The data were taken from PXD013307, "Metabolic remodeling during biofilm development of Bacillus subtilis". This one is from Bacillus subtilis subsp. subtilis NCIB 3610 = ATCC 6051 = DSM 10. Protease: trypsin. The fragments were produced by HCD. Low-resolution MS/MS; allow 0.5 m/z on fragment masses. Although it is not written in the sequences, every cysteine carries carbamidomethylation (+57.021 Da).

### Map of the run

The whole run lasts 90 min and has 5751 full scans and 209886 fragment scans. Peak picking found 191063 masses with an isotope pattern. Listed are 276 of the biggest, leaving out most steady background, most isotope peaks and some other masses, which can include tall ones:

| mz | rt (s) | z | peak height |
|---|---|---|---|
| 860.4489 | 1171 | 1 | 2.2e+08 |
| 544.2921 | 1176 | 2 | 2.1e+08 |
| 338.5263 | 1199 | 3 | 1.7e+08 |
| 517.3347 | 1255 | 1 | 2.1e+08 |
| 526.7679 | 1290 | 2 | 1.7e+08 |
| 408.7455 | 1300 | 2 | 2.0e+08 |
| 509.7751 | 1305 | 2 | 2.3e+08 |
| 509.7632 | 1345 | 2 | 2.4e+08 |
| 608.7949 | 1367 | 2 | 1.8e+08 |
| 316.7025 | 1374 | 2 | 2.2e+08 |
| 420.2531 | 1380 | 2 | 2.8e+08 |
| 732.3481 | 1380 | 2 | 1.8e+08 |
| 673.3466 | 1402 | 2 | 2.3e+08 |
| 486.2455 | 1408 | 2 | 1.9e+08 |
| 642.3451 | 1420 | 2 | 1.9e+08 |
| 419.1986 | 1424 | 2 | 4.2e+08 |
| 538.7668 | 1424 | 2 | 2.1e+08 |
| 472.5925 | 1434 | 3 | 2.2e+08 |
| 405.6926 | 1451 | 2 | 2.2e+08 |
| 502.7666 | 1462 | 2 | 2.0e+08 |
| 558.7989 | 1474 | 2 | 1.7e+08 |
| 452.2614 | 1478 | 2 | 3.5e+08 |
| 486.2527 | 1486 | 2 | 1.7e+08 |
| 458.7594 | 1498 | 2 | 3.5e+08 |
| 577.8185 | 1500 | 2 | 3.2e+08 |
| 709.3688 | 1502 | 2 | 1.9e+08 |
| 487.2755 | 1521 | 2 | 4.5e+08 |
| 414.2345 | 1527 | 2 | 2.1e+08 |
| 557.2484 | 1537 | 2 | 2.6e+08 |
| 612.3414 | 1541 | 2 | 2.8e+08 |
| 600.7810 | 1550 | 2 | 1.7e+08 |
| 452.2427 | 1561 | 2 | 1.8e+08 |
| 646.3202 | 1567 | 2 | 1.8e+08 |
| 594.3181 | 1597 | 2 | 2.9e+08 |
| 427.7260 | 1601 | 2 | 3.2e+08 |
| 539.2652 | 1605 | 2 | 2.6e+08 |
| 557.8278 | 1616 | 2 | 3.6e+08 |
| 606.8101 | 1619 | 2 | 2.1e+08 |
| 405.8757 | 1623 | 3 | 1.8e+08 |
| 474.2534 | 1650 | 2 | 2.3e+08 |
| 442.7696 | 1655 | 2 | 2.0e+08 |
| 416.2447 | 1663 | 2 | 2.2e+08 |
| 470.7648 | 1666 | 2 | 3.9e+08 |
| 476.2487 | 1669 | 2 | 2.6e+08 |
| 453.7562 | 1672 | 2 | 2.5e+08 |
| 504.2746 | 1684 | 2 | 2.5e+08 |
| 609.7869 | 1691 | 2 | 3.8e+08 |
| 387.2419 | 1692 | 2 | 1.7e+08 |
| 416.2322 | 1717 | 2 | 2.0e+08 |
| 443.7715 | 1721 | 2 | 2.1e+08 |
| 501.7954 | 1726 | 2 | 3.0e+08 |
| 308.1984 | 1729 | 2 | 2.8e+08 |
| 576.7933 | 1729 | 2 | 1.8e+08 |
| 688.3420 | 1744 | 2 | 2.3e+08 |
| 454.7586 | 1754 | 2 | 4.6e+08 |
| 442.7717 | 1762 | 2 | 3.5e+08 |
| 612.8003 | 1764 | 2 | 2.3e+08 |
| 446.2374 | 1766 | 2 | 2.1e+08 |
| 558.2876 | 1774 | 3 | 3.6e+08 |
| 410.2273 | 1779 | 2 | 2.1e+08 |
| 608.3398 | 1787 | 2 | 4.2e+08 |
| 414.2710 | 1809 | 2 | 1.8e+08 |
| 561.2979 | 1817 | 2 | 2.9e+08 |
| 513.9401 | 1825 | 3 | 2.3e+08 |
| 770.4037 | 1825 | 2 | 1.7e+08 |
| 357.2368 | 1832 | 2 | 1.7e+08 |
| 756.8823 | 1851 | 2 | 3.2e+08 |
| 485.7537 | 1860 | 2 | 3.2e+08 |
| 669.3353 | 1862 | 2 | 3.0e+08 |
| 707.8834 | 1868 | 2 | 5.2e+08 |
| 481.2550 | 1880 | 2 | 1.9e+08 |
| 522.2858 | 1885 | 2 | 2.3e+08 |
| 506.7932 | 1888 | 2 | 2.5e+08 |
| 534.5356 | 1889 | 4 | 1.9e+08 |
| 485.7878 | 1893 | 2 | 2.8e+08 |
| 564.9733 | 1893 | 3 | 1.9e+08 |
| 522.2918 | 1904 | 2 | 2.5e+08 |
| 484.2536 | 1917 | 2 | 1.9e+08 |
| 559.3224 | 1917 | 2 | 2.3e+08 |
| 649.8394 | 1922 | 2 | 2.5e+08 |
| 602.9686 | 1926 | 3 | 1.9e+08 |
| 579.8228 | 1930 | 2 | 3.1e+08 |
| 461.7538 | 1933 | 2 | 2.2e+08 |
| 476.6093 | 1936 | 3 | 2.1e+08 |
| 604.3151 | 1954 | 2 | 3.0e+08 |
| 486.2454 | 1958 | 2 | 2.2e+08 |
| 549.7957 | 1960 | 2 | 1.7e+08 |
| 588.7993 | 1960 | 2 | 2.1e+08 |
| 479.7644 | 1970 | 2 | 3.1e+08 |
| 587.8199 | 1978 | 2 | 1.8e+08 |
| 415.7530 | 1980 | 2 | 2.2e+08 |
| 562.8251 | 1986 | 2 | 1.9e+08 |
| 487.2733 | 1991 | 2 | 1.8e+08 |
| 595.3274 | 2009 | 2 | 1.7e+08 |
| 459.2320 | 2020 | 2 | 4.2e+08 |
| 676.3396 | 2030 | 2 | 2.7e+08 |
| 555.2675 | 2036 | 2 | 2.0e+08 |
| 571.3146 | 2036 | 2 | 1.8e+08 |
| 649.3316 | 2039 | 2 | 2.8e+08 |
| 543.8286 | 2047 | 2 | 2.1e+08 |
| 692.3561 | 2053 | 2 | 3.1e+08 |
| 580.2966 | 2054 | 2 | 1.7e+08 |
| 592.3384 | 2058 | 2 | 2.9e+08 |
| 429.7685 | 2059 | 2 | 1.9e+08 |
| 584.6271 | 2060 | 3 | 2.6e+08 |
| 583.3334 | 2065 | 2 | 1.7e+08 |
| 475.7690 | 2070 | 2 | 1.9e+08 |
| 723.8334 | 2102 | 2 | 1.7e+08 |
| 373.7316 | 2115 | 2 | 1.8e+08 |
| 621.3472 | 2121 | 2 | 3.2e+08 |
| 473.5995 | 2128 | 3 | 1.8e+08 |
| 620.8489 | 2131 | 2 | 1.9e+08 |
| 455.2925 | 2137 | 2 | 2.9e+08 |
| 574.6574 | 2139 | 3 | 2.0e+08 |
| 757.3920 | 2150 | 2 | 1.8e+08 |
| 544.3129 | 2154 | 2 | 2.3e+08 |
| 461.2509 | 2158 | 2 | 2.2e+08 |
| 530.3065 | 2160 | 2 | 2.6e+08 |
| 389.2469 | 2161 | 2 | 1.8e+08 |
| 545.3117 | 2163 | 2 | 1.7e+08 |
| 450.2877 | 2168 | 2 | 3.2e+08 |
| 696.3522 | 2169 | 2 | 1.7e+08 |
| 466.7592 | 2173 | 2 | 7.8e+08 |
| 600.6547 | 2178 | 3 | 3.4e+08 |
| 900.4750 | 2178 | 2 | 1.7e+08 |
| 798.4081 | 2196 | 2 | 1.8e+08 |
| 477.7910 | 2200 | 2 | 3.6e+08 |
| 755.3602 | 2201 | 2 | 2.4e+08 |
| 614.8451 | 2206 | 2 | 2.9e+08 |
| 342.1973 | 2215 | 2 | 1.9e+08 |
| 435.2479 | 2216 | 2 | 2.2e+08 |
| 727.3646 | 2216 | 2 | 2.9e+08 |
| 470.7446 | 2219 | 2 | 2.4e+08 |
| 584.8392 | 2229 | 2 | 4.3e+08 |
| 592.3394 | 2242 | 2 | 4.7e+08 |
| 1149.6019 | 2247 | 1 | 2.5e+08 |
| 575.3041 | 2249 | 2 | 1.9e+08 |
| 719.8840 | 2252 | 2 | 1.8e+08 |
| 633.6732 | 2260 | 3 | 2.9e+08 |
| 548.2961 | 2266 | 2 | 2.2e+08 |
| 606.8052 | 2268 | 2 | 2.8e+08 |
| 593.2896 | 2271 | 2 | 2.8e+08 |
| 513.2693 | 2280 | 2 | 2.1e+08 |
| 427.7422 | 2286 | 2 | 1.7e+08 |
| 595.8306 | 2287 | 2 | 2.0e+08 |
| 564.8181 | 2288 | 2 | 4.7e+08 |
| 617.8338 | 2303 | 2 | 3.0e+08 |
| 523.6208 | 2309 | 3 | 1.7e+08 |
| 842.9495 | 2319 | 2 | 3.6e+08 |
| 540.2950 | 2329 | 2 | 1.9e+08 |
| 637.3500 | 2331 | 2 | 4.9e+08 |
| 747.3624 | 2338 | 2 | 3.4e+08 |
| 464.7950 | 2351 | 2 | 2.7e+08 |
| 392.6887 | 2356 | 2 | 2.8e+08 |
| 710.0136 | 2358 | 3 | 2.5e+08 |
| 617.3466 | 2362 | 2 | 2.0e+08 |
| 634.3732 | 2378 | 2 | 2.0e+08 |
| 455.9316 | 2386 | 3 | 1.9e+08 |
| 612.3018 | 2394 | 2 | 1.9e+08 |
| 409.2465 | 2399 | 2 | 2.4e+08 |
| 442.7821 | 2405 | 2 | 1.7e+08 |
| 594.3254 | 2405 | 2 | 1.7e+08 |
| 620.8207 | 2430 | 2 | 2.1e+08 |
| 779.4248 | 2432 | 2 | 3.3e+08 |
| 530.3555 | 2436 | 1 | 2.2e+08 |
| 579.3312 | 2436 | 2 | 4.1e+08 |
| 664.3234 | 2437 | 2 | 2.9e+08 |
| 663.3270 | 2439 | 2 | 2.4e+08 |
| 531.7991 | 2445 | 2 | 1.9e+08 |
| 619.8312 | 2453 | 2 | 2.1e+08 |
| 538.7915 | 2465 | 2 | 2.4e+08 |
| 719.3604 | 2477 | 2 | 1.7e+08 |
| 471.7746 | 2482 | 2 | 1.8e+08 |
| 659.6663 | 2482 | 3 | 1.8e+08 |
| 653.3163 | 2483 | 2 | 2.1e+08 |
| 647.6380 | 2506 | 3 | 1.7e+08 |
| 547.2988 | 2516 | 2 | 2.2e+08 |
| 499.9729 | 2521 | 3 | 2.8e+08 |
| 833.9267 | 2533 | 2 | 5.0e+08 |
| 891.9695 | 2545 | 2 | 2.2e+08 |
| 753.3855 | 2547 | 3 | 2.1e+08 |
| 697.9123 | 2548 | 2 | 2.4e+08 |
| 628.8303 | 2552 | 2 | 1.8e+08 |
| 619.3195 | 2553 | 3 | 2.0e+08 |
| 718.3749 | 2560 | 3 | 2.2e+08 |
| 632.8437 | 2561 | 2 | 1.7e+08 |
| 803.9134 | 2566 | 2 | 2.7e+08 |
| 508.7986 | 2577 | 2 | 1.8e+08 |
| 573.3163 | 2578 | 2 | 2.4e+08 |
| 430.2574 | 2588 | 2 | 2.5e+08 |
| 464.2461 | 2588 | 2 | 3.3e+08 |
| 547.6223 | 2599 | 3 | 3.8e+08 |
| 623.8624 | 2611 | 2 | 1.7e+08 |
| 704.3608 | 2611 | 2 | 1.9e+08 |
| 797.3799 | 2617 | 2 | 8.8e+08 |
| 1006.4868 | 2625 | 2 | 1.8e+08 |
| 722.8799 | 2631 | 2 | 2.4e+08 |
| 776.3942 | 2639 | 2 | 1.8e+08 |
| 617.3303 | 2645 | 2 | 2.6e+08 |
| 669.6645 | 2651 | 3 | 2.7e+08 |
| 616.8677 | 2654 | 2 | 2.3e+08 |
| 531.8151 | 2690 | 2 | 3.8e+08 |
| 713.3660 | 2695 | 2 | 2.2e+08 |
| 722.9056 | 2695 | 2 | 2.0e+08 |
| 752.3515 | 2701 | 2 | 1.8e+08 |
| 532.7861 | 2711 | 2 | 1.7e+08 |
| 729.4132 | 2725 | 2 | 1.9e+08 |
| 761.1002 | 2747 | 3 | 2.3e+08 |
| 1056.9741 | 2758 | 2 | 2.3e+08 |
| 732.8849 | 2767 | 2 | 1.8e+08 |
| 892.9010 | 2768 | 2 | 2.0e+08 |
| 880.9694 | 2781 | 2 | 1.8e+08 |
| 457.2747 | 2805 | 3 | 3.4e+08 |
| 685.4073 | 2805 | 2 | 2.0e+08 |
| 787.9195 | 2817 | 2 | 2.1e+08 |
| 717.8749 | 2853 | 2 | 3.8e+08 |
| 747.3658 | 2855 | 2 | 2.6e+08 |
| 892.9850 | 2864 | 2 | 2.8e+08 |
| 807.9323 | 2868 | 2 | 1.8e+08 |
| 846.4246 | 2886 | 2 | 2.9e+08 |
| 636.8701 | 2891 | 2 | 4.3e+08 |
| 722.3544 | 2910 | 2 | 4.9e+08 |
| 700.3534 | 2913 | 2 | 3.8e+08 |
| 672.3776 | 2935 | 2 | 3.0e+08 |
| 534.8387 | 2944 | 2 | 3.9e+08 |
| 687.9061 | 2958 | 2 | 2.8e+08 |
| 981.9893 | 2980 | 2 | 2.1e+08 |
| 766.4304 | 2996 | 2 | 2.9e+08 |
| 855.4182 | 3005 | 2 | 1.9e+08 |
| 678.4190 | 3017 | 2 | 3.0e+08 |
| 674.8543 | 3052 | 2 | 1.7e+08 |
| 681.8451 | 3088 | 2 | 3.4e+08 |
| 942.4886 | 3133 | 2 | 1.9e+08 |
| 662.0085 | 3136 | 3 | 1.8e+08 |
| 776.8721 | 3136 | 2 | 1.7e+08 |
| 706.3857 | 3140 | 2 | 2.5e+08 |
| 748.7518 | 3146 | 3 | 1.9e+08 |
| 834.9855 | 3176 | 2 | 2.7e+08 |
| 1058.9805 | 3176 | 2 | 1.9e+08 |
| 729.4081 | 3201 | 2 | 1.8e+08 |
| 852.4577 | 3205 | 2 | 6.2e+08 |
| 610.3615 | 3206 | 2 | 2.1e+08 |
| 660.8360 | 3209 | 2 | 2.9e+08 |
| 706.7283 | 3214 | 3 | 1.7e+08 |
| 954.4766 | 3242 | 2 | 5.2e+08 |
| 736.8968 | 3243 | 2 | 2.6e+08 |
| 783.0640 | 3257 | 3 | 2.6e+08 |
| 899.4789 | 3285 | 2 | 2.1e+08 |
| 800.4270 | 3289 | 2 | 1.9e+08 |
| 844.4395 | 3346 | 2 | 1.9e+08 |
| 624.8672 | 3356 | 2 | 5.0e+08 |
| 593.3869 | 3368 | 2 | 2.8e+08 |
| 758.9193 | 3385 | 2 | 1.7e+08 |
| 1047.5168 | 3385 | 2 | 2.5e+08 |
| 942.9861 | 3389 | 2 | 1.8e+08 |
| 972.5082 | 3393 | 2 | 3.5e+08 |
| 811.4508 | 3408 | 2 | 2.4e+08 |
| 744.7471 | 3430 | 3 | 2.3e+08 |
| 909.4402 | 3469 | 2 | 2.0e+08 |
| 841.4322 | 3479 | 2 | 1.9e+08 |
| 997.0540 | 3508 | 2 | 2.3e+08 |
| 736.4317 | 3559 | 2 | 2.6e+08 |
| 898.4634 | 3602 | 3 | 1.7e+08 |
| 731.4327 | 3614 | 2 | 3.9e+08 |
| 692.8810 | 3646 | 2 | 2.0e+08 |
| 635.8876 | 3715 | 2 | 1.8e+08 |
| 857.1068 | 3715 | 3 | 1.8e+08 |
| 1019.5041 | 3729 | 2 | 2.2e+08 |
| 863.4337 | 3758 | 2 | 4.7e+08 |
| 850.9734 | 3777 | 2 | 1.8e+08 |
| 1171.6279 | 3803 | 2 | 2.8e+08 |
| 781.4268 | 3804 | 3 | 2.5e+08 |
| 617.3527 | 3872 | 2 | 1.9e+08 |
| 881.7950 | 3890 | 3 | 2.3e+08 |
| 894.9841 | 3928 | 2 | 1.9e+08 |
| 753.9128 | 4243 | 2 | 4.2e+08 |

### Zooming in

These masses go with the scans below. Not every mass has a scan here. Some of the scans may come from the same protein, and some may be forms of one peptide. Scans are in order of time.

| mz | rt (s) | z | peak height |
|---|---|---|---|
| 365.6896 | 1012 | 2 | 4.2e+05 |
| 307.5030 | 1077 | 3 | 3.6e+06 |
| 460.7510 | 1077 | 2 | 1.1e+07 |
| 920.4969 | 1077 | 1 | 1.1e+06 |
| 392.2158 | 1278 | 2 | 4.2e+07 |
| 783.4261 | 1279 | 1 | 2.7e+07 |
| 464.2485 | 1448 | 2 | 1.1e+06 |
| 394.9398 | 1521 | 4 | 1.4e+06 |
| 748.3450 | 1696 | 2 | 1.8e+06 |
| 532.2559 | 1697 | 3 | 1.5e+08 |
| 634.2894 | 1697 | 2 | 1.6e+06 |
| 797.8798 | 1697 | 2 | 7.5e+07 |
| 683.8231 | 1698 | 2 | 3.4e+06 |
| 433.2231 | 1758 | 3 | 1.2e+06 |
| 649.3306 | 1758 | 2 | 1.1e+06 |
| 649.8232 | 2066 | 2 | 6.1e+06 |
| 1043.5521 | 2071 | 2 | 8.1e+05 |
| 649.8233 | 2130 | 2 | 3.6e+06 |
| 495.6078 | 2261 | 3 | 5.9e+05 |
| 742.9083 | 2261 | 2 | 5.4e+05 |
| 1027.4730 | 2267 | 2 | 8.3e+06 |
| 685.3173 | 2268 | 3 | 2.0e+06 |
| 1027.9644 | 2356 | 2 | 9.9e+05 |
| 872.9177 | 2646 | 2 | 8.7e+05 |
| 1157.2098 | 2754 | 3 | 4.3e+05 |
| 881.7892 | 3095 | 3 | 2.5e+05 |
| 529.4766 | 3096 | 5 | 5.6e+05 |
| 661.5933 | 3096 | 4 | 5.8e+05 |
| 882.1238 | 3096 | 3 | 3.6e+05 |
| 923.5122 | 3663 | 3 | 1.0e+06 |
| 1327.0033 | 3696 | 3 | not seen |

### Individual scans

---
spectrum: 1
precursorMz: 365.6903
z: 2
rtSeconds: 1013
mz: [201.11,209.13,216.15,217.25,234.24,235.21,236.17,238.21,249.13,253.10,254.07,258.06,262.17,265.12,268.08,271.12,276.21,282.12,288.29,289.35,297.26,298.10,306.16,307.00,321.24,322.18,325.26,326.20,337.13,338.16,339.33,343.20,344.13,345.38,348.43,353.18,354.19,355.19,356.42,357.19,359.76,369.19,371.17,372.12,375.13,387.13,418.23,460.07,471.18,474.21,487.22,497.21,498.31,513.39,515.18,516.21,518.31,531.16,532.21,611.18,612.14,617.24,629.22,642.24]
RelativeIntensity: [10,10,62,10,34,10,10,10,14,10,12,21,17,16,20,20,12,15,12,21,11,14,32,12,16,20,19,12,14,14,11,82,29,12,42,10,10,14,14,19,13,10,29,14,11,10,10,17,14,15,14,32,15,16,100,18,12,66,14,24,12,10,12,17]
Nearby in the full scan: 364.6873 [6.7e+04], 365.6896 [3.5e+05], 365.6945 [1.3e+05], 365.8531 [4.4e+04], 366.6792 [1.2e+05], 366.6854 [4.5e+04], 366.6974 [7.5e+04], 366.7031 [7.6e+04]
Shortlist: unknown

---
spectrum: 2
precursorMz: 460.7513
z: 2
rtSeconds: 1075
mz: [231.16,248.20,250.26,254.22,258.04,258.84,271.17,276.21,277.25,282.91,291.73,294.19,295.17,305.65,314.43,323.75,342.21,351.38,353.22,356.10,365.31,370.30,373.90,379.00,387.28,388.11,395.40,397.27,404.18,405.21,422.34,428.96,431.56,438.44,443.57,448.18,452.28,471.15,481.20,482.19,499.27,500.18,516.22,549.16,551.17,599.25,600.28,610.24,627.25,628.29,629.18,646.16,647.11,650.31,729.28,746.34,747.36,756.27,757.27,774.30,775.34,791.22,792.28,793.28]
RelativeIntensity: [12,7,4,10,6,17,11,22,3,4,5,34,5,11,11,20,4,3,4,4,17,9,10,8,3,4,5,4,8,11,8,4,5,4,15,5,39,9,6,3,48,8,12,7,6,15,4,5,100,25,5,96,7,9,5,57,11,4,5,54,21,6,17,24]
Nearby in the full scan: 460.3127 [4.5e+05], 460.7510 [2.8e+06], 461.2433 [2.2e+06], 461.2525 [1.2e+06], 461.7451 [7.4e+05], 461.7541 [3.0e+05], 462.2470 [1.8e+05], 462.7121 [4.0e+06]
Shortlist: {"GGRVEQFK": "firm, 99%"}
From: Large ribosomal subunit protein bL31B (rpmE2, O34967)
Annotation: {"b(3)-17": 254.22, "b(3)": 271.17, "y(2)-18 or y(4)^2": 276.21, "y(2)": 294.19, "a(4)": 342.21, "b(4)-17": 353.22, "b(4)": 370.30, "y(3)-18": 404.18, "y(3)-17": 405.21, "y(3)": 422.34, "b(5)-18": 481.20, "b(5)": 499.27, "b(5) M+1": 500.18, "b(6)-17": 610.24, "b(6)": 627.25, "b(6) M+1": 628.29, "y(5)": 650.31, "b(7)-17": 757.27, "b(7)": 774.30, "b(7) M+1": 775.34}

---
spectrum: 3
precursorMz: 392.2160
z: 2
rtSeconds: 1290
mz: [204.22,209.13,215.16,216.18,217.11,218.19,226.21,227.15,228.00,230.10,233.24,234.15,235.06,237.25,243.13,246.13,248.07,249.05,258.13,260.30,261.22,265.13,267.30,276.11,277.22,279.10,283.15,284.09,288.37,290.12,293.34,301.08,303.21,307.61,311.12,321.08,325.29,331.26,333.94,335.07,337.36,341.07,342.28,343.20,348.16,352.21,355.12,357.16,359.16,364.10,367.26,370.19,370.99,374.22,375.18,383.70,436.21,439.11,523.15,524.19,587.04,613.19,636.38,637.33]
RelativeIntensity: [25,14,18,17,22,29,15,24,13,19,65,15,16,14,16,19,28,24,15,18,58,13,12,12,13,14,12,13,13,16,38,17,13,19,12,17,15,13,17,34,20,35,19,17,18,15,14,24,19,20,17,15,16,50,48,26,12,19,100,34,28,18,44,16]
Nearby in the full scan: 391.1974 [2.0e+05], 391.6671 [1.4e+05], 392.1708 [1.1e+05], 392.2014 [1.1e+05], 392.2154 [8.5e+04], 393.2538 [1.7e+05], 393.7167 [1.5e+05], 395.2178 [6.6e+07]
Shortlist: {"FLSTSTK": "firm, 99%"}
From: Large ribosomal subunit protein bL31B (rpmE2, O34967)
Annotation: {"a(2)": 233.24, "b(2)-18": 243.13, "y(2)": 248.07, "b(2)": 261.22, "y(3)": 335.07, "b(3)": 348.16, "y(4)": 436.21, "y(5)": 523.15, "y(5) M+1": 524.19, "y(6)": 636.38}

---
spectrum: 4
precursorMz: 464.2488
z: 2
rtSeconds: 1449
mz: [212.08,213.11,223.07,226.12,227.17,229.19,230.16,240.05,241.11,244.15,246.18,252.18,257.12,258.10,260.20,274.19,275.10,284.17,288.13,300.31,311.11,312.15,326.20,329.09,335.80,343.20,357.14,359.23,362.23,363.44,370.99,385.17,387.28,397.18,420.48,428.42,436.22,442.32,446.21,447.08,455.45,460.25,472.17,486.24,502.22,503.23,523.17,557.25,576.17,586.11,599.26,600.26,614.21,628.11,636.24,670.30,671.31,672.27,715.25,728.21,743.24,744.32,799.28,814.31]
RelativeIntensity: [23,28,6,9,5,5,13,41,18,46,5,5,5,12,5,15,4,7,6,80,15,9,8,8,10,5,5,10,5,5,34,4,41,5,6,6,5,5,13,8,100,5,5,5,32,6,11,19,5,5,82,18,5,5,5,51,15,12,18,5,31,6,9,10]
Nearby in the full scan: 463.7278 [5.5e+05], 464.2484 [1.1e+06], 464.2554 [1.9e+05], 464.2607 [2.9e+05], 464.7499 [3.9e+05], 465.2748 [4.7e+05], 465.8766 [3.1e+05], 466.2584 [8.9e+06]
Shortlist: {"QEAPDIVR": "firm, 99%"}
From: Molybdenum cofactor biosynthesis protein B (moaB, O34457)
Annotation: {"a(2)": 230.16, "b(2)-18": 240.05, "y(2)-17": 257.12, "b(2)": 258.10, "y(2)": 274.19, "y(5)^2": 300.31, "b(3)-18": 311.11, "b(3)": 329.09, "y(6)^2": 335.80, "y(3)": 387.28, "parent-18^2": 455.45, "y(4)": 502.22, "y(4) M+1": 503.23, "b(5)-18": 523.17, "y(5)": 599.26, "y(5) M+1": 600.26, "b(6)-18": 636.24, "y(6)": 670.30, "y(6) M+1": 671.31, "y(7)": 799.28}

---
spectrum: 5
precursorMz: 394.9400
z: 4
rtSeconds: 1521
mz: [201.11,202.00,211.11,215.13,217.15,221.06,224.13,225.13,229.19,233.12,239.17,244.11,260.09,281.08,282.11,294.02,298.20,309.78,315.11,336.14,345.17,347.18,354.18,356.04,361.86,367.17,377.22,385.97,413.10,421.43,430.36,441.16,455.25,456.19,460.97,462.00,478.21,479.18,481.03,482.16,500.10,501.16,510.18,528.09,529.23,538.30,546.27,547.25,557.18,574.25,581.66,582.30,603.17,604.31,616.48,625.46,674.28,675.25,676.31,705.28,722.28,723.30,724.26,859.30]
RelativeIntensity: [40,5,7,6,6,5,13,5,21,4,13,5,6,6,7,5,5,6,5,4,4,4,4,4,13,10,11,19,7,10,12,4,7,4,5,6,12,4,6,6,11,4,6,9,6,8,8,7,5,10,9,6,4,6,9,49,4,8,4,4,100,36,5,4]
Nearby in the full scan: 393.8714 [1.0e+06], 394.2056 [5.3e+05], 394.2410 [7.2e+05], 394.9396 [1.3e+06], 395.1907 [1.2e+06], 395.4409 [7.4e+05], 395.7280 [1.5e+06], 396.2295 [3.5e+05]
Shortlist: {"VEVSSDTHPFYT(-18.01)GR": "good, 85%"}
From: Large ribosomal subunit protein bL31B (rpmE2, O34967)
Annotation: {"a(2)": 201.11, "b(2)-18": 211.11, "b(2)": 229.19, "y(3)": 315.11, "y(6)^2": 361.86, "y(7)-18^2": 421.43, "y(7)^2": 430.36, "y(4)": 478.21, "y(4) M+1": 479.18, "y(9)^2": 538.30, "y(10)^2": 581.66, "y(11)-18^2": 616.48, "y(5) or y(11)^2": 625.46, "y(12)^2": 675.25, "y(6)": 722.28, "y(6) M+1": 723.30, "y(7)": 859.30}

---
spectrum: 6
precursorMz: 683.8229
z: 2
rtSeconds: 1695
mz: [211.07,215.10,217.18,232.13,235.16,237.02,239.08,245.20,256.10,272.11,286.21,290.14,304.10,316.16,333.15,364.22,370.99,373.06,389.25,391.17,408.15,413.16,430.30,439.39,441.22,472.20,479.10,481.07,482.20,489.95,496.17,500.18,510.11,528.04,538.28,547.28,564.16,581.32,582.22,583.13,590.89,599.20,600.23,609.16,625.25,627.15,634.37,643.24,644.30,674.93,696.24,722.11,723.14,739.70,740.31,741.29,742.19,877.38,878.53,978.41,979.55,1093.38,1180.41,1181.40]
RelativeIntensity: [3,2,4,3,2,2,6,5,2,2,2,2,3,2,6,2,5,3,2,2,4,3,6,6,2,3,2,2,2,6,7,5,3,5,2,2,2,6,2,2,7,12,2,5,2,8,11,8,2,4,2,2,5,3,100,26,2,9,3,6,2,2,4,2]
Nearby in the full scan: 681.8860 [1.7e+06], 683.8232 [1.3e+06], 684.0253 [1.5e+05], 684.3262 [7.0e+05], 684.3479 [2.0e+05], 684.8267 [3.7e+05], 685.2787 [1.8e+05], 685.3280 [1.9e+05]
Shortlist: {"VSSDTHPFYTGR": "firm, 99%"}
From: Large ribosomal subunit protein bL31B (rpmE2, O34967)
Annotation: {"y(2)": 232.13, "b(3)-18": 256.10, "y(3)": 333.15, "b(4)-18": 370.99, "b(5)-18": 472.20, "y(4)": 496.17, "y(9)^2": 547.28, "y(10)^2": 590.89, "a(6)": 599.20, "b(6)-18": 609.16, "b(6)": 627.15, "y(11)^2": 634.37, "y(5)": 643.24, "y(5) M+1": 644.30, "a(7)": 696.24, "y(6)": 740.31, "y(6) M+1": 741.29, "y(7)": 877.38, "y(7) M+1": 878.53, "y(8)": 978.41, "y(8) M+1": 979.55, "y(9)": 1093.38, "y(10)": 1180.41, "y(10) M+1": 1181.40}

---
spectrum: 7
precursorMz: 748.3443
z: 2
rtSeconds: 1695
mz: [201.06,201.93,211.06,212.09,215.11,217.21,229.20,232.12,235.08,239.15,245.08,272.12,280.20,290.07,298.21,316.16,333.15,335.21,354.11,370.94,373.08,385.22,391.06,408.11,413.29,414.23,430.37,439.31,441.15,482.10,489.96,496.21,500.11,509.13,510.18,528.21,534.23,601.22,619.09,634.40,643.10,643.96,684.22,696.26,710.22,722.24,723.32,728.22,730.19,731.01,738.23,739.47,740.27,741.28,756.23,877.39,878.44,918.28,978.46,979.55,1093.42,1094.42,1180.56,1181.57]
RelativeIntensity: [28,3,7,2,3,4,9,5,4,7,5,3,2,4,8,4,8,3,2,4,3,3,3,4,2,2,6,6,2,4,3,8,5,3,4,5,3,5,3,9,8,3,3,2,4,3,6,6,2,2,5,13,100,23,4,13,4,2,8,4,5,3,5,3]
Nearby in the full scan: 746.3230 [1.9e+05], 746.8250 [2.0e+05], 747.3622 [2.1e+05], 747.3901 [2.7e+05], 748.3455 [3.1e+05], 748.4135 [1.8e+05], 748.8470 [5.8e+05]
Compared with scan 6, the neutral mass is about 129.04 Da heavier. The two peak together, so the shorter may have broken off the longer in the ion source. The peaks in common include that scan's y(4), y(5), y(6), y(7), y(8), y(9), y(10) and y(11)^2. Moved by the same mass: scan 6's b(6) to 756.23 (b(7) here).
Shortlist: {"EVSSDTHPFYTGR": "firm, 99%"}
From: Large ribosomal subunit protein bL31B (rpmE2, O34967)
Annotation: {"a(2)": 201.06, "b(2)-18": 211.06, "y(2)-17": 215.11, "b(2)": 229.20, "y(2)": 232.12, "b(3)-18": 298.21, "y(3)": 333.15, "b(4)-18": 385.22, "y(4)": 496.21, "b(5)-18": 500.11, "b(6)-18": 601.22, "y(11)^2": 634.40, "y(5)": 643.10, "y(5) M+1": 643.96, "y(6)-18": 722.24, "y(6)-17": 723.32, "b(7)-18": 738.23, "parent-18^2": 739.47, "y(6)": 740.27, "y(6) M+1": 741.28, "b(7)": 756.23, "y(7)": 877.39, "y(7) M+1": 878.44, "y(8)": 978.46, "y(8) M+1": 979.55, "y(9)": 1093.42, "y(9) M+1": 1094.42, "y(10)": 1180.56, "y(10) M+1": 1181.57}

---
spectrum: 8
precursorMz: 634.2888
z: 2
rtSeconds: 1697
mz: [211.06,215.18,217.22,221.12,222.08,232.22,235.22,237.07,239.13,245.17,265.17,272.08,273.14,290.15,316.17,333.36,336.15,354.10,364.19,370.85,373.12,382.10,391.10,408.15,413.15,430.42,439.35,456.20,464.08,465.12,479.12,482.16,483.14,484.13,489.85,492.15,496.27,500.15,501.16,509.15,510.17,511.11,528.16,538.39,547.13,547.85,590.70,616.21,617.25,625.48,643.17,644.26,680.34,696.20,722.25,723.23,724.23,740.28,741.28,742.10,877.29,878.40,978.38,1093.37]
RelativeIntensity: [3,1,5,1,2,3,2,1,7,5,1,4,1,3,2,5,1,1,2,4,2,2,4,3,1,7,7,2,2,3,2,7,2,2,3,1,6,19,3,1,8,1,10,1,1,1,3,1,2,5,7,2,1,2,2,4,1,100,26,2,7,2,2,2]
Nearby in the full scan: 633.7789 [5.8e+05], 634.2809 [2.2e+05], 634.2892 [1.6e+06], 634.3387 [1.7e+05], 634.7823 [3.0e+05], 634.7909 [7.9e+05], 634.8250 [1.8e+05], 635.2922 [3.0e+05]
Against scan 6, this peptide measures about 99.07 Da lighter. The two peak together, so the shorter may have broken off the longer in the ion source. The peaks in common include scan 6's y(2), y(4), y(5), y(6), y(7), y(8) and y(10)^2. Shifted by that mass: scan 6's b(6) to 528.16 (b(5) here).
Shortlist: {"SSDTHPFYTGR": "firm, 99%"}
From: Large ribosomal subunit protein bL31B (rpmE2, O34967)
Annotation: {"y(2)": 232.22, "b(3)-18": 272.08, "b(3)": 290.15, "y(6)^2": 370.85, "b(4)-18": 373.12, "b(4)": 391.10, "y(7)^2": 439.35, "y(8)^2": 489.85, "y(4)": 496.27, "a(5)": 500.15, "b(5)-18": 510.17, "b(5)-18 M+1": 511.11, "b(5)": 528.16, "y(10)^2": 590.70, "y(5)": 643.17, "y(5) M+1": 644.26, "y(6)-17": 723.23, "y(6)-17 M+1": 724.23, "y(6)": 740.28, "y(6) M+1": 741.28, "y(7)": 877.29, "y(7) M+1": 878.40, "y(8)": 978.38}

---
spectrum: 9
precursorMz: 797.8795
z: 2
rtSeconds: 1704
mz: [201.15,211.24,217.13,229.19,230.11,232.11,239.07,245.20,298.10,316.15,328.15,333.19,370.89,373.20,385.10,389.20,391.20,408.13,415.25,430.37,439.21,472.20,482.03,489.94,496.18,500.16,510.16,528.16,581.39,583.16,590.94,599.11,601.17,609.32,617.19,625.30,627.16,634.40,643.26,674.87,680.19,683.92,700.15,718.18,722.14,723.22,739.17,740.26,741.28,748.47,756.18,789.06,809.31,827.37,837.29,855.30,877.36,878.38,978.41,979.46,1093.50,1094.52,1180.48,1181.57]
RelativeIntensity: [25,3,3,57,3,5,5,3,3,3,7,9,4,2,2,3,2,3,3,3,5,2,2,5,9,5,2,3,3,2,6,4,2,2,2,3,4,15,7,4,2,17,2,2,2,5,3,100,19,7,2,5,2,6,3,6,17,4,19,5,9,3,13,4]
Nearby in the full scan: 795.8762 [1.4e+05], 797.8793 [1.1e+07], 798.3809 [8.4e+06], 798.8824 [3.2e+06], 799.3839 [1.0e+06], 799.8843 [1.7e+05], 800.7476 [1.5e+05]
Against scan 5, this peptide measures about 18.01 Da heavier. Shared peaks include that scan's b(2). Shifted by that mass, divided by the ion's charge: scan 5's y(3) to 333.19, y(4) to 496.18, y(6) to 740.26, y(7) to 877.36, y(7)^2 to 439.21.
Shortlist: {"VEVSSDTHPFYTGR": "firm, 99%"}
From: Large ribosomal subunit protein bL31B (rpmE2, O34967)
Annotation: {"a(2)": 201.15, "b(2)": 229.19, "y(2)": 232.11, "y(3)-17": 316.15, "b(3)": 328.15, "y(3)": 333.19, "b(4)": 415.25, "y(7)^2": 439.21, "y(4)": 496.18, "b(6)": 617.19, "y(11)^2": 634.40, "y(5)": 643.26, "y(12)^2": 683.92, "b(7)": 718.18, "y(6)-17": 723.22, "y(6)": 740.26, "y(6) M+1": 741.28, "a(8)": 827.37, "b(8)-18": 837.29, "b(8)": 855.30, "y(7)": 877.36, "y(7) M+1": 878.38, "y(8)": 978.41, "y(8) M+1": 979.46, "y(9)": 1093.50, "y(9) M+1": 1094.52, "y(10)": 1180.48, "y(10) M+1": 1181.57}

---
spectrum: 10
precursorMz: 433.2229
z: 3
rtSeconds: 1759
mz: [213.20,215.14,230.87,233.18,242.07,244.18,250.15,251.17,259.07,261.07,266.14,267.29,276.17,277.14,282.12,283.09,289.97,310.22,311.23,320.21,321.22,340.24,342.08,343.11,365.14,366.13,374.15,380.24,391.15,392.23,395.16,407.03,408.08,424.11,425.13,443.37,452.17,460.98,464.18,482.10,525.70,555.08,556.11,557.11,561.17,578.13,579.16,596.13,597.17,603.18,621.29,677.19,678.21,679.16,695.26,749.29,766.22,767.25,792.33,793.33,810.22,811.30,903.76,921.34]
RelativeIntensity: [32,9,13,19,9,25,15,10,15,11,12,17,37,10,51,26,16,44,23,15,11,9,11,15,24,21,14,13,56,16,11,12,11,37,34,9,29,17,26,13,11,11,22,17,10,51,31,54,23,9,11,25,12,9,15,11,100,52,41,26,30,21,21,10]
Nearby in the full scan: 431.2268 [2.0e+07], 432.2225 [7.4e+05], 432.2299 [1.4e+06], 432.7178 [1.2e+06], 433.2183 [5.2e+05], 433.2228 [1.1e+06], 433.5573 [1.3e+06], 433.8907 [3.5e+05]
Shortlist: {"VIFQDVNSGYR": "firm, 99%"}
From: Large ribosomal subunit protein bL31B (rpmE2, O34967)
Annotation: {"b(2)": 213.20, "b(3)-18": 342.08, "y(3)": 395.16, "b(8)^2": 452.17, "y(4)": 482.10, "y(5)": 596.13, "y(5) M+1": 597.17, "b(5)": 603.18, "y(6)": 695.26, "y(7)": 810.22}

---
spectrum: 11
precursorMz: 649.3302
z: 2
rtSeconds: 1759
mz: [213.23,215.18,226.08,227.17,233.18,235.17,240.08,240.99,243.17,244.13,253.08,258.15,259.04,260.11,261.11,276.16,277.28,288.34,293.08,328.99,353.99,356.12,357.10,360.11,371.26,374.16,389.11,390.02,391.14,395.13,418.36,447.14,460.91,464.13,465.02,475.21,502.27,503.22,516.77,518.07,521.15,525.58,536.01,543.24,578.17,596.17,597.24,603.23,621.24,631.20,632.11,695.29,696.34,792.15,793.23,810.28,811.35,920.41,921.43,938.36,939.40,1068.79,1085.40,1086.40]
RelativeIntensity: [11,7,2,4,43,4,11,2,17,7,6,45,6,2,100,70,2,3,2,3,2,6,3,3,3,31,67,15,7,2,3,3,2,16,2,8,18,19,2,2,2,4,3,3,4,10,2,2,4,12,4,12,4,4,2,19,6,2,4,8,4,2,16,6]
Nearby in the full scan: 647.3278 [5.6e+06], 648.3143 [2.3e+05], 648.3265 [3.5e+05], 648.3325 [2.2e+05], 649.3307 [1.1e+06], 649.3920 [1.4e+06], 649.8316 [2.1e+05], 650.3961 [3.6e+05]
Same neutral mass as scan 10, at another charge and at about the same time. Recurring here: that scan's b(2), b(5), y(3), y(5), y(6) and y(7).
Shortlist: {"VIFQDVNSGYR": "good, 90%"}
From: Large ribosomal subunit protein bL31B (rpmE2, O34967)
Annotation: {"b(2)": 213.23, "b(3)": 360.11, "y(3)": 395.13, "y(4)-18": 464.13, "y(4)-18 M+1": 465.02, "y(9)^2": 543.24, "y(5)-18": 578.17, "y(5)": 596.17, "y(5) M+1": 597.24, "b(5)": 603.23, "y(6)": 695.29, "y(6) M+1": 696.34, "y(7)": 810.28, "y(7) M+1": 811.35, "y(8)-18": 920.41, "y(8)": 938.36, "y(8) M+1": 939.40, "y(9)": 1085.40, "y(9) M+1": 1086.40}

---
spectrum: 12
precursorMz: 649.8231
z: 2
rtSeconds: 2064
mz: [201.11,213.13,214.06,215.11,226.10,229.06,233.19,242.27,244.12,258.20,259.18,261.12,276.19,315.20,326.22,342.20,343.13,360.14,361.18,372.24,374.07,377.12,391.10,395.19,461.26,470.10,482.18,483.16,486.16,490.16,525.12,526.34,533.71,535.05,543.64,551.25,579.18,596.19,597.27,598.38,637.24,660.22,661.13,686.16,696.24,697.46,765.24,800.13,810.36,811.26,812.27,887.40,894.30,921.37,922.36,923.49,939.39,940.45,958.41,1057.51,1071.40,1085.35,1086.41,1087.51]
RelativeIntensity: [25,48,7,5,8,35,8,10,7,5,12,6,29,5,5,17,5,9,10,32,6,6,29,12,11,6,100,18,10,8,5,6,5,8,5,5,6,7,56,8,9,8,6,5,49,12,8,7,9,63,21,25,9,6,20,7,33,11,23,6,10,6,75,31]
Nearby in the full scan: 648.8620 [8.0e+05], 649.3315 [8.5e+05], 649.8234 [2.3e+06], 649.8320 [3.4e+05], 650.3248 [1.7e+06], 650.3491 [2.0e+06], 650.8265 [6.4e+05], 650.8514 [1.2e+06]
Compared with scan 10, this peptide measures about 0.98 Da heavier. Shared peaks include scan 10's b(2), y(3) and y(4).
Shortlist: {"VIFQDVN(+0.98)SGYR": "good, 95%"}
From: Large ribosomal subunit protein bL31B (rpmE2, O34967)
Annotation: {"b(2)": 213.13, "b(3)-18": 342.20, "b(3)": 360.14, "y(3)-18": 377.12, "y(3)": 395.19, "y(8)-18^2": 461.26, "y(4)": 482.18, "y(4) M+1": 483.16, "y(9)^2": 543.64, "y(5)-18": 579.18, "y(5)": 597.27, "y(5) M+1": 598.38, "y(6)": 696.24, "y(7)": 811.26, "y(7) M+1": 812.27, "b(8)-17": 887.40, "y(8)-18": 921.37, "y(8)-17": 922.36, "y(8)-17 M+1": 923.49, "y(8)": 939.39, "y(8) M+1": 940.45, "y(9)": 1086.41, "y(9) M+1": 1087.51}

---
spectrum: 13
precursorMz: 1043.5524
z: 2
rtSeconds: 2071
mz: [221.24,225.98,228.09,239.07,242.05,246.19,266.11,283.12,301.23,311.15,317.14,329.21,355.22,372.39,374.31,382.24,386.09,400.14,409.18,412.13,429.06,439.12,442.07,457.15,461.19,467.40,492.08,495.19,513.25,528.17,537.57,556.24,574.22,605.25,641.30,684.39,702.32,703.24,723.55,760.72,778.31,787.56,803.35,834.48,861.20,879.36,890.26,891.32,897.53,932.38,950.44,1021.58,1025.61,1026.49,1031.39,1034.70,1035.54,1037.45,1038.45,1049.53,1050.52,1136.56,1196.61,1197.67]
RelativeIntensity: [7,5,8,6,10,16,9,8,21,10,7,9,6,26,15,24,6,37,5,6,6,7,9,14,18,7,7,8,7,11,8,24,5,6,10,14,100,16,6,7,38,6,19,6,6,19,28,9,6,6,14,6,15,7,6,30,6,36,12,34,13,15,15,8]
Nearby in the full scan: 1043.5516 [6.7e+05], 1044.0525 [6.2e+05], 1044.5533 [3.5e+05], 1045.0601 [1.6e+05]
Shortlist: {"ATAGVIQHTAVFSTPGSSGAVK": "firm, 99%"}
From: Molybdenum cofactor biosynthesis protein B (moaB, O34457)
Annotation: {"b(3)-18": 225.98, "y(2)-18": 228.09, "y(2)": 246.19, "b(4)-18": 283.12, "b(4)": 301.23, "y(3)": 317.14, "y(4)": 374.31, "b(5)-18": 382.24, "b(5)": 400.14, "y(5)": 461.19, "b(6)-18": 495.19, "b(6)": 513.25, "y(7)": 605.25, "b(7)": 641.30, "y(8)": 702.32, "y(8) M+1": 703.24, "y(15)^2": 723.55, "b(8)": 778.31, "y(16)^2": 787.56, "y(9)": 803.35, "b(9)": 879.36, "y(10)": 890.26, "y(10) M+1": 891.32, "b(10)-18": 932.38, "b(10)": 950.44, "a(11)": 1021.58, "parent-18^2": 1034.70, "y(11)": 1037.45, "y(11) M+1": 1038.45, "b(11)": 1049.53, "b(11) M+1": 1050.52, "y(12)": 1136.56, "b(12)": 1196.61, "b(12) M+1": 1197.67}

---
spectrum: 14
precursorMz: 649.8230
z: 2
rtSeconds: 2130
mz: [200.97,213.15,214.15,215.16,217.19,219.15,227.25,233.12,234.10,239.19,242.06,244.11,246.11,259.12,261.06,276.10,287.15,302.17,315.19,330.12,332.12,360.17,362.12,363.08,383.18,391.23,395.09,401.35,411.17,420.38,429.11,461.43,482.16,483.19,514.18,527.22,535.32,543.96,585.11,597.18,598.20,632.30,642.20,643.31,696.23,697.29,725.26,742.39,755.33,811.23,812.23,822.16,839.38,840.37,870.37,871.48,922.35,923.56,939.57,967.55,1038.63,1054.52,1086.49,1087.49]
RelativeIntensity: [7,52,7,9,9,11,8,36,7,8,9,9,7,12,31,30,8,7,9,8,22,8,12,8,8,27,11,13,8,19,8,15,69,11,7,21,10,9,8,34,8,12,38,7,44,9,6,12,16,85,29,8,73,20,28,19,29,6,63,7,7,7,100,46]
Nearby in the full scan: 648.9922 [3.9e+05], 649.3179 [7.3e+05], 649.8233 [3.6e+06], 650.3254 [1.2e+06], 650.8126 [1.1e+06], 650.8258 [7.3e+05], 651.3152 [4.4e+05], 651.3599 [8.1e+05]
The same precursor as scan 12. Recurring here: scan 12's y(3), y(4), y(5), y(6), y(7), y(8), y(9) and y(9)^2.
Shortlist: {"VIFQDVN(+0.98)SGYR": "firm, 98%"}
From: Large ribosomal subunit protein bL31B (rpmE2, O34967)
Annotation: {"b(2)": 213.15, "a(3)": 332.12, "b(3)": 360.17, "y(3)": 395.09, "y(4)": 482.16, "y(4) M+1": 483.19, "y(9)^2": 543.96, "b(5)-18": 585.11, "y(5)": 597.18, "y(5) M+1": 598.20, "y(6)": 696.23, "y(6) M+1": 697.29, "y(7)": 811.23, "y(7) M+1": 812.23, "y(8)-17": 922.35, "y(8)": 939.57, "y(9)": 1086.49, "y(9) M+1": 1087.49}

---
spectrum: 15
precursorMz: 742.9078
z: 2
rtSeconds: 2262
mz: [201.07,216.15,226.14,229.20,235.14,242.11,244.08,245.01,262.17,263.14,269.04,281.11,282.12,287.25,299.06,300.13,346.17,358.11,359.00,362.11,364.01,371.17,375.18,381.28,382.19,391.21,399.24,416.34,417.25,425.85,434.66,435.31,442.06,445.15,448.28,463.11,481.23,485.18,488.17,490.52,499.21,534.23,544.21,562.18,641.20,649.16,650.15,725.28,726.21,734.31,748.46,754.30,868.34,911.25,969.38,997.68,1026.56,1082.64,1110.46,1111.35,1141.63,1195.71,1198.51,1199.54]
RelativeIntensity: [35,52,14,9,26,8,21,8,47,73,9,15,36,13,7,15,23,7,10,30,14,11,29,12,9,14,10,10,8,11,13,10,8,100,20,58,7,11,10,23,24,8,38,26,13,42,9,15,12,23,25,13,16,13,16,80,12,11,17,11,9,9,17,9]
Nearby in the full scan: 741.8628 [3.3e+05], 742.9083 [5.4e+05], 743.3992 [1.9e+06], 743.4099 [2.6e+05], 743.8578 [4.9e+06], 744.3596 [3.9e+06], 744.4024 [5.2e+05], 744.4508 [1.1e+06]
Shortlist: {"QIRNEINEILDK": "firm, 99%"}
From: Uncharacterized HTH-type transcriptional regulator YpoP (ypoP, P54182)
Annotation: {"b(2)": 242.11, "y(2)-18": 244.08, "y(2)": 262.17, "y(3)-17": 358.11, "y(3)": 375.18, "b(3)-17": 381.28, "y(4)": 488.17, "y(9)^2": 544.21, "b(5)": 641.20, "b(6)": 754.30, "b(7)": 868.34, "b(8)": 997.68, "b(9)": 1110.46, "b(9) M+1": 1111.35}

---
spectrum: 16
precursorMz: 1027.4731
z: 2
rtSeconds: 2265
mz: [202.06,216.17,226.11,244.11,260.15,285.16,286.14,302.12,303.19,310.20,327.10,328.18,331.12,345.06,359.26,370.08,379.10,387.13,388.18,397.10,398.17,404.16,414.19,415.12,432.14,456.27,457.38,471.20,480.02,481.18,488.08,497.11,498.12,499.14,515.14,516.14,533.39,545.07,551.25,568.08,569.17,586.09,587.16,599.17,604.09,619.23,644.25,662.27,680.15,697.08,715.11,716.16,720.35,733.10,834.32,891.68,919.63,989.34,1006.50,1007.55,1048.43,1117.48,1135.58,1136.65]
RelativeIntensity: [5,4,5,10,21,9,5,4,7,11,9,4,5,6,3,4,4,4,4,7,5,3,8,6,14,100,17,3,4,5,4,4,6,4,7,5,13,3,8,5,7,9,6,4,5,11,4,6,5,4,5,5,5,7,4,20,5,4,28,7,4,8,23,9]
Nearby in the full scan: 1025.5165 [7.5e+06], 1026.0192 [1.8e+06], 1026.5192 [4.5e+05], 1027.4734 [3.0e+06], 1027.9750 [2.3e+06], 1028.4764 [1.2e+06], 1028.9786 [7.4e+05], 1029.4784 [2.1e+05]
Shortlist: {"TSNETAEWEDGNTYPVIK": "firm, 99%"}
From: Large ribosomal subunit protein bL31B (rpmE2, O34967)
Annotation: {"y(2)": 260.15, "b(3)-18": 285.16, "b(3)": 303.19, "y(3)": 359.26, "a(4)": 404.16, "b(4)-18": 414.19, "b(4)": 432.14, "y(4)": 456.27, "y(4) M+1": 457.38, "b(5)-18": 515.14, "b(5)": 533.39, "b(6)-18": 586.09, "b(6)": 604.09, "y(5)": 619.23, "y(6)": 720.35, "y(7)": 834.32, "y(8)": 891.68, "y(9)": 1006.50, "y(9) M+1": 1007.55, "b(9)": 1048.43, "y(10)-18": 1117.48, "y(10)": 1135.58, "y(10) M+1": 1136.65}

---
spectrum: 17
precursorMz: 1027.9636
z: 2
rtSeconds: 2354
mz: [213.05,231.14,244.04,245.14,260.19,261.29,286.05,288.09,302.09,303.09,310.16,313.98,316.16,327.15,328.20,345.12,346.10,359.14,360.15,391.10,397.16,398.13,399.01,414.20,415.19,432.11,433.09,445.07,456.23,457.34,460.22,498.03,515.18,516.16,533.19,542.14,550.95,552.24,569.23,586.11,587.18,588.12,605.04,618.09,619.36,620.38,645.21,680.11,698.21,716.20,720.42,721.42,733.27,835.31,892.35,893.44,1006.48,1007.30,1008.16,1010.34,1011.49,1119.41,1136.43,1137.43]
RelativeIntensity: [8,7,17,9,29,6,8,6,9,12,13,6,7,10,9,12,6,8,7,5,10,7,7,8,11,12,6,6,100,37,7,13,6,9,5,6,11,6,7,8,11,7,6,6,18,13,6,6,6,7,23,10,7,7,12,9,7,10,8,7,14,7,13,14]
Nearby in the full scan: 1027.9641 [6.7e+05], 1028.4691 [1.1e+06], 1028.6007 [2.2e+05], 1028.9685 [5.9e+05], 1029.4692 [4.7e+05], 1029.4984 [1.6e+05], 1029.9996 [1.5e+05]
Against scan 16, this peptide measures about 0.98 Da heavier. The peaks in common include scan 16's b(3), b(4), b(5), y(2), y(3), y(4), y(5) and y(6).
Shortlist: {"TSNETAEWEDGN(+0.98)TYPVIK": "good, 95%"}
From: Large ribosomal subunit protein bL31B (rpmE2, O34967)
Annotation: {"y(2)": 260.19, "b(3)-17": 286.05, "b(3)": 303.09, "y(3)": 359.14, "b(4)-18": 414.20, "b(4)-17": 415.19, "b(4)": 432.11, "y(4)": 456.23, "y(4) M+1": 457.34, "b(5)-18": 515.18, "b(5)-17": 516.16, "b(5)": 533.19, "b(6)-18": 586.11, "b(6)-17": 587.18, "y(5)": 619.36, "b(7)-17": 716.20, "y(6)": 720.42, "y(6) M+1": 721.42, "b(7)": 733.27, "y(7)": 835.31, "y(8)": 892.35, "y(8) M+1": 893.44, "y(9)": 1007.30, "y(10)-17": 1119.41, "y(10)": 1136.43}

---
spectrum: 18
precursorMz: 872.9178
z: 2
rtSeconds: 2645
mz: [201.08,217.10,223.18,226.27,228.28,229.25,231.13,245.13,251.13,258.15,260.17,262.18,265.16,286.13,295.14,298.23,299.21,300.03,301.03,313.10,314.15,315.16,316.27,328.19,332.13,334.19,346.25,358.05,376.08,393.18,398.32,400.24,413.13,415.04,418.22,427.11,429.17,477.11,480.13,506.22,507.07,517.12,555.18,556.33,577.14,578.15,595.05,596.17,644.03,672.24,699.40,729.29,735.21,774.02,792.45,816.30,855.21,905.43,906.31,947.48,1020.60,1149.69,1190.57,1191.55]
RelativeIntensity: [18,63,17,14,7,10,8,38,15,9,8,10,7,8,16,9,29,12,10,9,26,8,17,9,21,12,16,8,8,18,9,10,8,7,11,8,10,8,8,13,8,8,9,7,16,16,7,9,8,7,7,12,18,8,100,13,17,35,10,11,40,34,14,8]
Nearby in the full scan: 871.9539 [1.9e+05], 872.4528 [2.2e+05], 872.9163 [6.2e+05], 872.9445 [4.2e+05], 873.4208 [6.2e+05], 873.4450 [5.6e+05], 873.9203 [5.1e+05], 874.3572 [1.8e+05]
Shortlist: {"MLSYTEDIGSAAIMSR": "firm, 99%"}
From: Molybdenum cofactor biosynthesis protein B (moaB, O34457)
Annotation: {"a(2)": 217.10, "b(2)": 245.13, "y(2)": 262.18, "b(3)-18": 314.15, "b(3)": 332.13, "y(3)-17": 376.08, "y(3)": 393.18, "b(4)-18": 477.11, "y(4)": 506.22, "y(5)": 577.14, "b(5)-18": 578.15, "b(5)": 596.17, "y(7)": 735.21, "y(8)": 792.45, "y(9)": 905.43, "y(9) M+1": 906.31, "y(10)": 1020.60, "y(11)": 1149.69}

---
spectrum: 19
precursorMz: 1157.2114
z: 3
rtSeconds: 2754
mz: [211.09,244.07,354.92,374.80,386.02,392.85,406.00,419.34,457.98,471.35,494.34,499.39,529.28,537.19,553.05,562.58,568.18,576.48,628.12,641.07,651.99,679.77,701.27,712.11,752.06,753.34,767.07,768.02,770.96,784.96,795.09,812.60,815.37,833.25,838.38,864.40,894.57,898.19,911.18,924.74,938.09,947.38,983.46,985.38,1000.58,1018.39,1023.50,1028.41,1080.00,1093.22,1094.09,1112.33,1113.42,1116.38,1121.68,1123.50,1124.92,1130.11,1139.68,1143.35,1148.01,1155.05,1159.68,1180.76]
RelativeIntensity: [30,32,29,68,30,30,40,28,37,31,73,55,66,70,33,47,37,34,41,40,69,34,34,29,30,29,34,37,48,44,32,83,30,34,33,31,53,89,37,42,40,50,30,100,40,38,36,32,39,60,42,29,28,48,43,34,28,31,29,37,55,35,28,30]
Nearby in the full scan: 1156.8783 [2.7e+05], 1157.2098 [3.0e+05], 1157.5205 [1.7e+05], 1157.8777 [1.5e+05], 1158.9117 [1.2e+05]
Shortlist: no peptide assigned

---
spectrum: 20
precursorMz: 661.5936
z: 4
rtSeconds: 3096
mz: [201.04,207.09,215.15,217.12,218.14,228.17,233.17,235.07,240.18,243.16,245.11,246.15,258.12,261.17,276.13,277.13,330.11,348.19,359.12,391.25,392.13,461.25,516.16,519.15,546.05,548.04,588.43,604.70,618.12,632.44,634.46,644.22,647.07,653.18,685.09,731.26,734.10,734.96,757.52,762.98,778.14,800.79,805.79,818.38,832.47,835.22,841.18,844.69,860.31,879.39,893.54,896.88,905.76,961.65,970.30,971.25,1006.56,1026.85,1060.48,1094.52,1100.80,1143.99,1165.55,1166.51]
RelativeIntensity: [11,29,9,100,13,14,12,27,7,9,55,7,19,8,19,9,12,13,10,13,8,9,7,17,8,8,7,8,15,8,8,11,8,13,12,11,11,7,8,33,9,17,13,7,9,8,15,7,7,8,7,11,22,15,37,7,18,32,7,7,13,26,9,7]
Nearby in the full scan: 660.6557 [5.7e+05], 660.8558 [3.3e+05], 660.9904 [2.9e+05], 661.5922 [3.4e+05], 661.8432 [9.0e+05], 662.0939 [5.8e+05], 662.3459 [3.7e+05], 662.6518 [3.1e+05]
Shortlist: {"LMISFLEEAGHHIAAYEIVKDEK": "firm, 99%"}
From: Molybdenum cofactor biosynthesis protein B (moaB, O34457)
Annotation: {"a(2)": 217.12, "b(2)": 245.11, "y(2)-18": 258.12, "y(2)": 276.13, "a(3)": 330.11, "y(3)": 391.25, "y(4)": 519.15, "y(9)^2": 548.04, "y(5)": 618.12, "y(17)^3": 647.07, "y(6)": 731.26, "y(20)^3": 762.98, "y(14)^2": 805.79, "y(15)^2": 841.18, "y(7)": 860.31, "y(16)^2": 905.76, "y(17)^2": 970.30, "y(8)-17 or a(9)": 1006.56, "y(18)^2": 1026.85, "y(9)": 1094.52, "y(20)^2": 1143.99, "y(10)": 1165.55, "y(10) M+1": 1166.51}

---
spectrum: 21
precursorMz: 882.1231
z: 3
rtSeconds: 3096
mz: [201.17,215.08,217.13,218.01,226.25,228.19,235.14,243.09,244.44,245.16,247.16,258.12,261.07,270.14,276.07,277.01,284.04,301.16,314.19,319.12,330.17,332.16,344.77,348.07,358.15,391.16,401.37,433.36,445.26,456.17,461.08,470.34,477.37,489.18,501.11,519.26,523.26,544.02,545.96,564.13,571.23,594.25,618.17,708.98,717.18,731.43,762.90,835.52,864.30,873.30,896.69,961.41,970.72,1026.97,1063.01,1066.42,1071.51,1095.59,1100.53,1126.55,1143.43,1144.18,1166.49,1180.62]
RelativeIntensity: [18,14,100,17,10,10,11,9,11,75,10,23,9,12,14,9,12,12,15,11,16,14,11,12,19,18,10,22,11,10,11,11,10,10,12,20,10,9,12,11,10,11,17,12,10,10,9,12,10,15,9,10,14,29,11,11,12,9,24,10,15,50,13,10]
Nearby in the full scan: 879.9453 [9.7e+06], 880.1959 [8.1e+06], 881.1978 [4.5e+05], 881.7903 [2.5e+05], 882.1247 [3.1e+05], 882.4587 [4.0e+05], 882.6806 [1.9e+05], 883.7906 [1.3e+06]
Shortlist: {"LMISFLEEAGHHIAAYEIVKDEK with an M+1 precursor": "good, 90%"}
From: Molybdenum cofactor biosynthesis protein B (moaB, O34457)
Annotation: {"a(2)": 217.13, "b(2)": 245.16, "y(2)-18": 258.12, "y(2)": 276.07, "a(3)": 330.17, "b(3)": 358.15, "y(3)": 391.16, "b(4)": 445.26, "y(4)": 519.26, "y(5)": 618.17, "y(6)": 731.43, "y(18)^2": 1026.97, "b(19)^2": 1063.01, "y(19)^2": 1100.53}

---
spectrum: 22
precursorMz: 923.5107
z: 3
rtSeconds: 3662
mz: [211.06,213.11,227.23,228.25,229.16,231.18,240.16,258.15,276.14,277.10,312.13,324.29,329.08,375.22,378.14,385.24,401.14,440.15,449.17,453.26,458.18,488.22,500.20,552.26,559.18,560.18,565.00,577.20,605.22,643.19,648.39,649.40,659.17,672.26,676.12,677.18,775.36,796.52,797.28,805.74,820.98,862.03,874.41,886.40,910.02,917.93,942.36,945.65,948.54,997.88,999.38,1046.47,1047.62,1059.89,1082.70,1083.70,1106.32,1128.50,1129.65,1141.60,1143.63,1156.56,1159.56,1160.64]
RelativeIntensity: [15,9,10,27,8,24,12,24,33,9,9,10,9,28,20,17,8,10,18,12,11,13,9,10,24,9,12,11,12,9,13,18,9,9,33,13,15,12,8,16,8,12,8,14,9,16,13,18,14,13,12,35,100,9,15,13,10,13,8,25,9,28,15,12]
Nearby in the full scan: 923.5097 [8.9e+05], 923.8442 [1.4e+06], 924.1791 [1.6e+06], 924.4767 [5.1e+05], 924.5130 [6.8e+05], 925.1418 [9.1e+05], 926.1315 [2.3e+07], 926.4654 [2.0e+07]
Shortlist: {"KVTEFAPILEVSASHITAVTDALVEK": "firm, 99%"}
From: Uncharacterized HTH-type transcriptional regulator YpoP (ypoP, P54182)
Annotation: {"b(2)-17": 211.06, "b(2)": 228.25, "y(2)": 276.14, "b(3)-17": 312.13, "b(3)": 329.08, "y(3)": 375.22, "b(4)-18": 440.15, "b(4)": 458.18, "y(4)": 488.22, "b(9)^2": 500.20, "y(5)": 559.18, "y(5) M+1": 560.18, "b(10)^2": 565.00, "b(5)": 605.22, "b(6)": 676.12, "b(6) M+1": 677.18, "y(7)": 775.36, "b(15)-18^2": 796.52, "b(15)^2": 805.74, "y(16)^2": 820.98, "b(16)^2": 862.03, "y(8)": 874.41, "b(8)": 886.40, "y(9)": 945.65, "b(9)": 999.38, "y(10)": 1046.47, "y(21)^2": 1082.70, "b(10)": 1128.50, "b(10) M+1": 1129.65, "y(11)-18 or b(22)^2": 1141.60, "y(11)": 1159.56, "y(11) M+1": 1160.64}

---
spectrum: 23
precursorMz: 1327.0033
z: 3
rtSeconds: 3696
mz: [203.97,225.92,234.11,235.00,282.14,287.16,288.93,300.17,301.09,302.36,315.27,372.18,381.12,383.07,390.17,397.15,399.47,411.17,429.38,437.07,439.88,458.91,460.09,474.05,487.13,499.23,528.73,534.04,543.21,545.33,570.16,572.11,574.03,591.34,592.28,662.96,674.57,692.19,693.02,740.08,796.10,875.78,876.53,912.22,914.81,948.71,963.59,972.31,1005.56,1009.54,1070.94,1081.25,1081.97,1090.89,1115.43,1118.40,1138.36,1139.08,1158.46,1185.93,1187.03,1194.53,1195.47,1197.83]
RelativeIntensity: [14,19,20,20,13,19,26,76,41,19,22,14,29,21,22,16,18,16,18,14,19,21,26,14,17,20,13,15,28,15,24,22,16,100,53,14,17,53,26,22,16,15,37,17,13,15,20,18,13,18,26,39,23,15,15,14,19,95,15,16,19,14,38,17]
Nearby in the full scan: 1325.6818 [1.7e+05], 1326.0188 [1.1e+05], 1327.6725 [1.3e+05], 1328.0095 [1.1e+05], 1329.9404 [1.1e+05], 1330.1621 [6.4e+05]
Shortlist: {"SVLAGCMDEQTDAVLLNGGTGIADRDVTIEAITPLFSK with an M+1 precursor": "fair, 75%", "SVLAGCMDEQTDAVLLN(+0.98)GGTGIADRDVTIEAITPLFSK": "speculative, 15%"}
Either deamidation, or the instrument picked a heavier isotope.
From: Molybdenum cofactor biosynthesis protein B (moaB, O34457)
Annotation (first sequence): {"y(2)": 234.11, "b(3)-18": 282.14, "b(3)": 300.17, "y(3)": 381.12, "y(5)": 591.34, "y(6)": 692.19, "y(6) M+1": 693.02, "y(8)": 876.53, "y(9)": 1005.56, "y(21)^2": 1081.25, "y(22)^2": 1138.36, "y(23)^2": 1194.53, "b(24)^2": 1195.47}

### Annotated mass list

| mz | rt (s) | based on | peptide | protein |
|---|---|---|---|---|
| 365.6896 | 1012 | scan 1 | no label | - |
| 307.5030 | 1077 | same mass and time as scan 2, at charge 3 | GGRVEQFK | rpmE2 |
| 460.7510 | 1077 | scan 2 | GGRVEQFK | rpmE2 |
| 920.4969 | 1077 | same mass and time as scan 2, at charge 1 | GGRVEQFK | rpmE2 |
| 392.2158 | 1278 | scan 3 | FLSTSTK | rpmE2 |
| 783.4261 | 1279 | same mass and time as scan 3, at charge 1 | FLSTSTK | rpmE2 |
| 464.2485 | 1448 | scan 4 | QEAPDIVR | moaB |
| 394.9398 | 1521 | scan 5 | VEVSSDTHPFYT(-18.01)GR | rpmE2 |
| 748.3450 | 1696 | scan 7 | EVSSDTHPFYTGR | rpmE2 |
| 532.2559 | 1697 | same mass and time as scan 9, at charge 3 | VEVSSDTHPFYTGR | rpmE2 |
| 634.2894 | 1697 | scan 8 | SSDTHPFYTGR | rpmE2 |
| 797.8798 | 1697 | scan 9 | VEVSSDTHPFYTGR | rpmE2 |
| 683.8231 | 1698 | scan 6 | VSSDTHPFYTGR | rpmE2 |
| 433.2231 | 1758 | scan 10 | VIFQDVNSGYR | rpmE2 |
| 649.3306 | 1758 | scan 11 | VIFQDVNSGYR | rpmE2 |
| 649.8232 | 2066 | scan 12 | VIFQDVN(+0.98)SGYR | rpmE2 |
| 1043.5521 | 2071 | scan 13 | ATAGVIQHTAVFSTPGSSGAVK | moaB |
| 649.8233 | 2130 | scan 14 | VIFQDVN(+0.98)SGYR | rpmE2 |
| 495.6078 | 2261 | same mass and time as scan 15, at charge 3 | QIRNEINEILDK | ypoP |
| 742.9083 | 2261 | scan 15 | QIRNEINEILDK | ypoP |
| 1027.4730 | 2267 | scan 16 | TSNETAEWEDGNTYPVIK | rpmE2 |
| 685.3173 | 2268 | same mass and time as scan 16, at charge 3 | TSNETAEWEDGNTYPVIK | rpmE2 |
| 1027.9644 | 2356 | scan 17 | TSNETAEWEDGN(+0.98)TYPVIK | rpmE2 |
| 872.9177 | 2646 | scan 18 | MLSYTEDIGSAAIMSR | moaB |
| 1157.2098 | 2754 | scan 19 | no label | - |
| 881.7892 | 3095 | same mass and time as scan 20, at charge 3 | LMISFLEEAGHHIAAYEIVKDEK | moaB |
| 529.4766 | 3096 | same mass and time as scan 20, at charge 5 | LMISFLEEAGHHIAAYEIVKDEK | moaB |
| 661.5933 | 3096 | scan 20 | LMISFLEEAGHHIAAYEIVKDEK | moaB |
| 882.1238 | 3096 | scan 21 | LMISFLEEAGHHIAAYEIVKDEK with an M+1 precursor | moaB |
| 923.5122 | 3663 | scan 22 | KVTEFAPILEVSASHITAVTDALVEK | ypoP |
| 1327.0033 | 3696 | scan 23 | SVLAGCMDEQTDAVLLNGGTGIADRDVTIEAITPLFSK with an M+1 precursor (uncertain) | moaB |

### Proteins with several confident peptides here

- Scans 2, 3, 5, 6, 7, 8, 9, 10, 11, 12, 14, 16 and 17: 8 peptides of Large ribosomal subunit protein bL31B (rpmE2, O34967). These scans cover residues 12-61 and 68-75 of its 82 residues.
- Scans 4, 13, 18, 20, 21 and 23: 5 peptides of Molybdenum cofactor biosynthesis protein B (moaB, O34457). These scans cover residues 8-15, 35-57, 63-100 and 111-148 of its 170 residues.
- Scans 15 and 22: 2 peptides of Uncharacterized HTH-type transcriptional regulator YpoP (ypoP, P54182). These scans cover residues 21-32 and 52-77 of its 141 residues.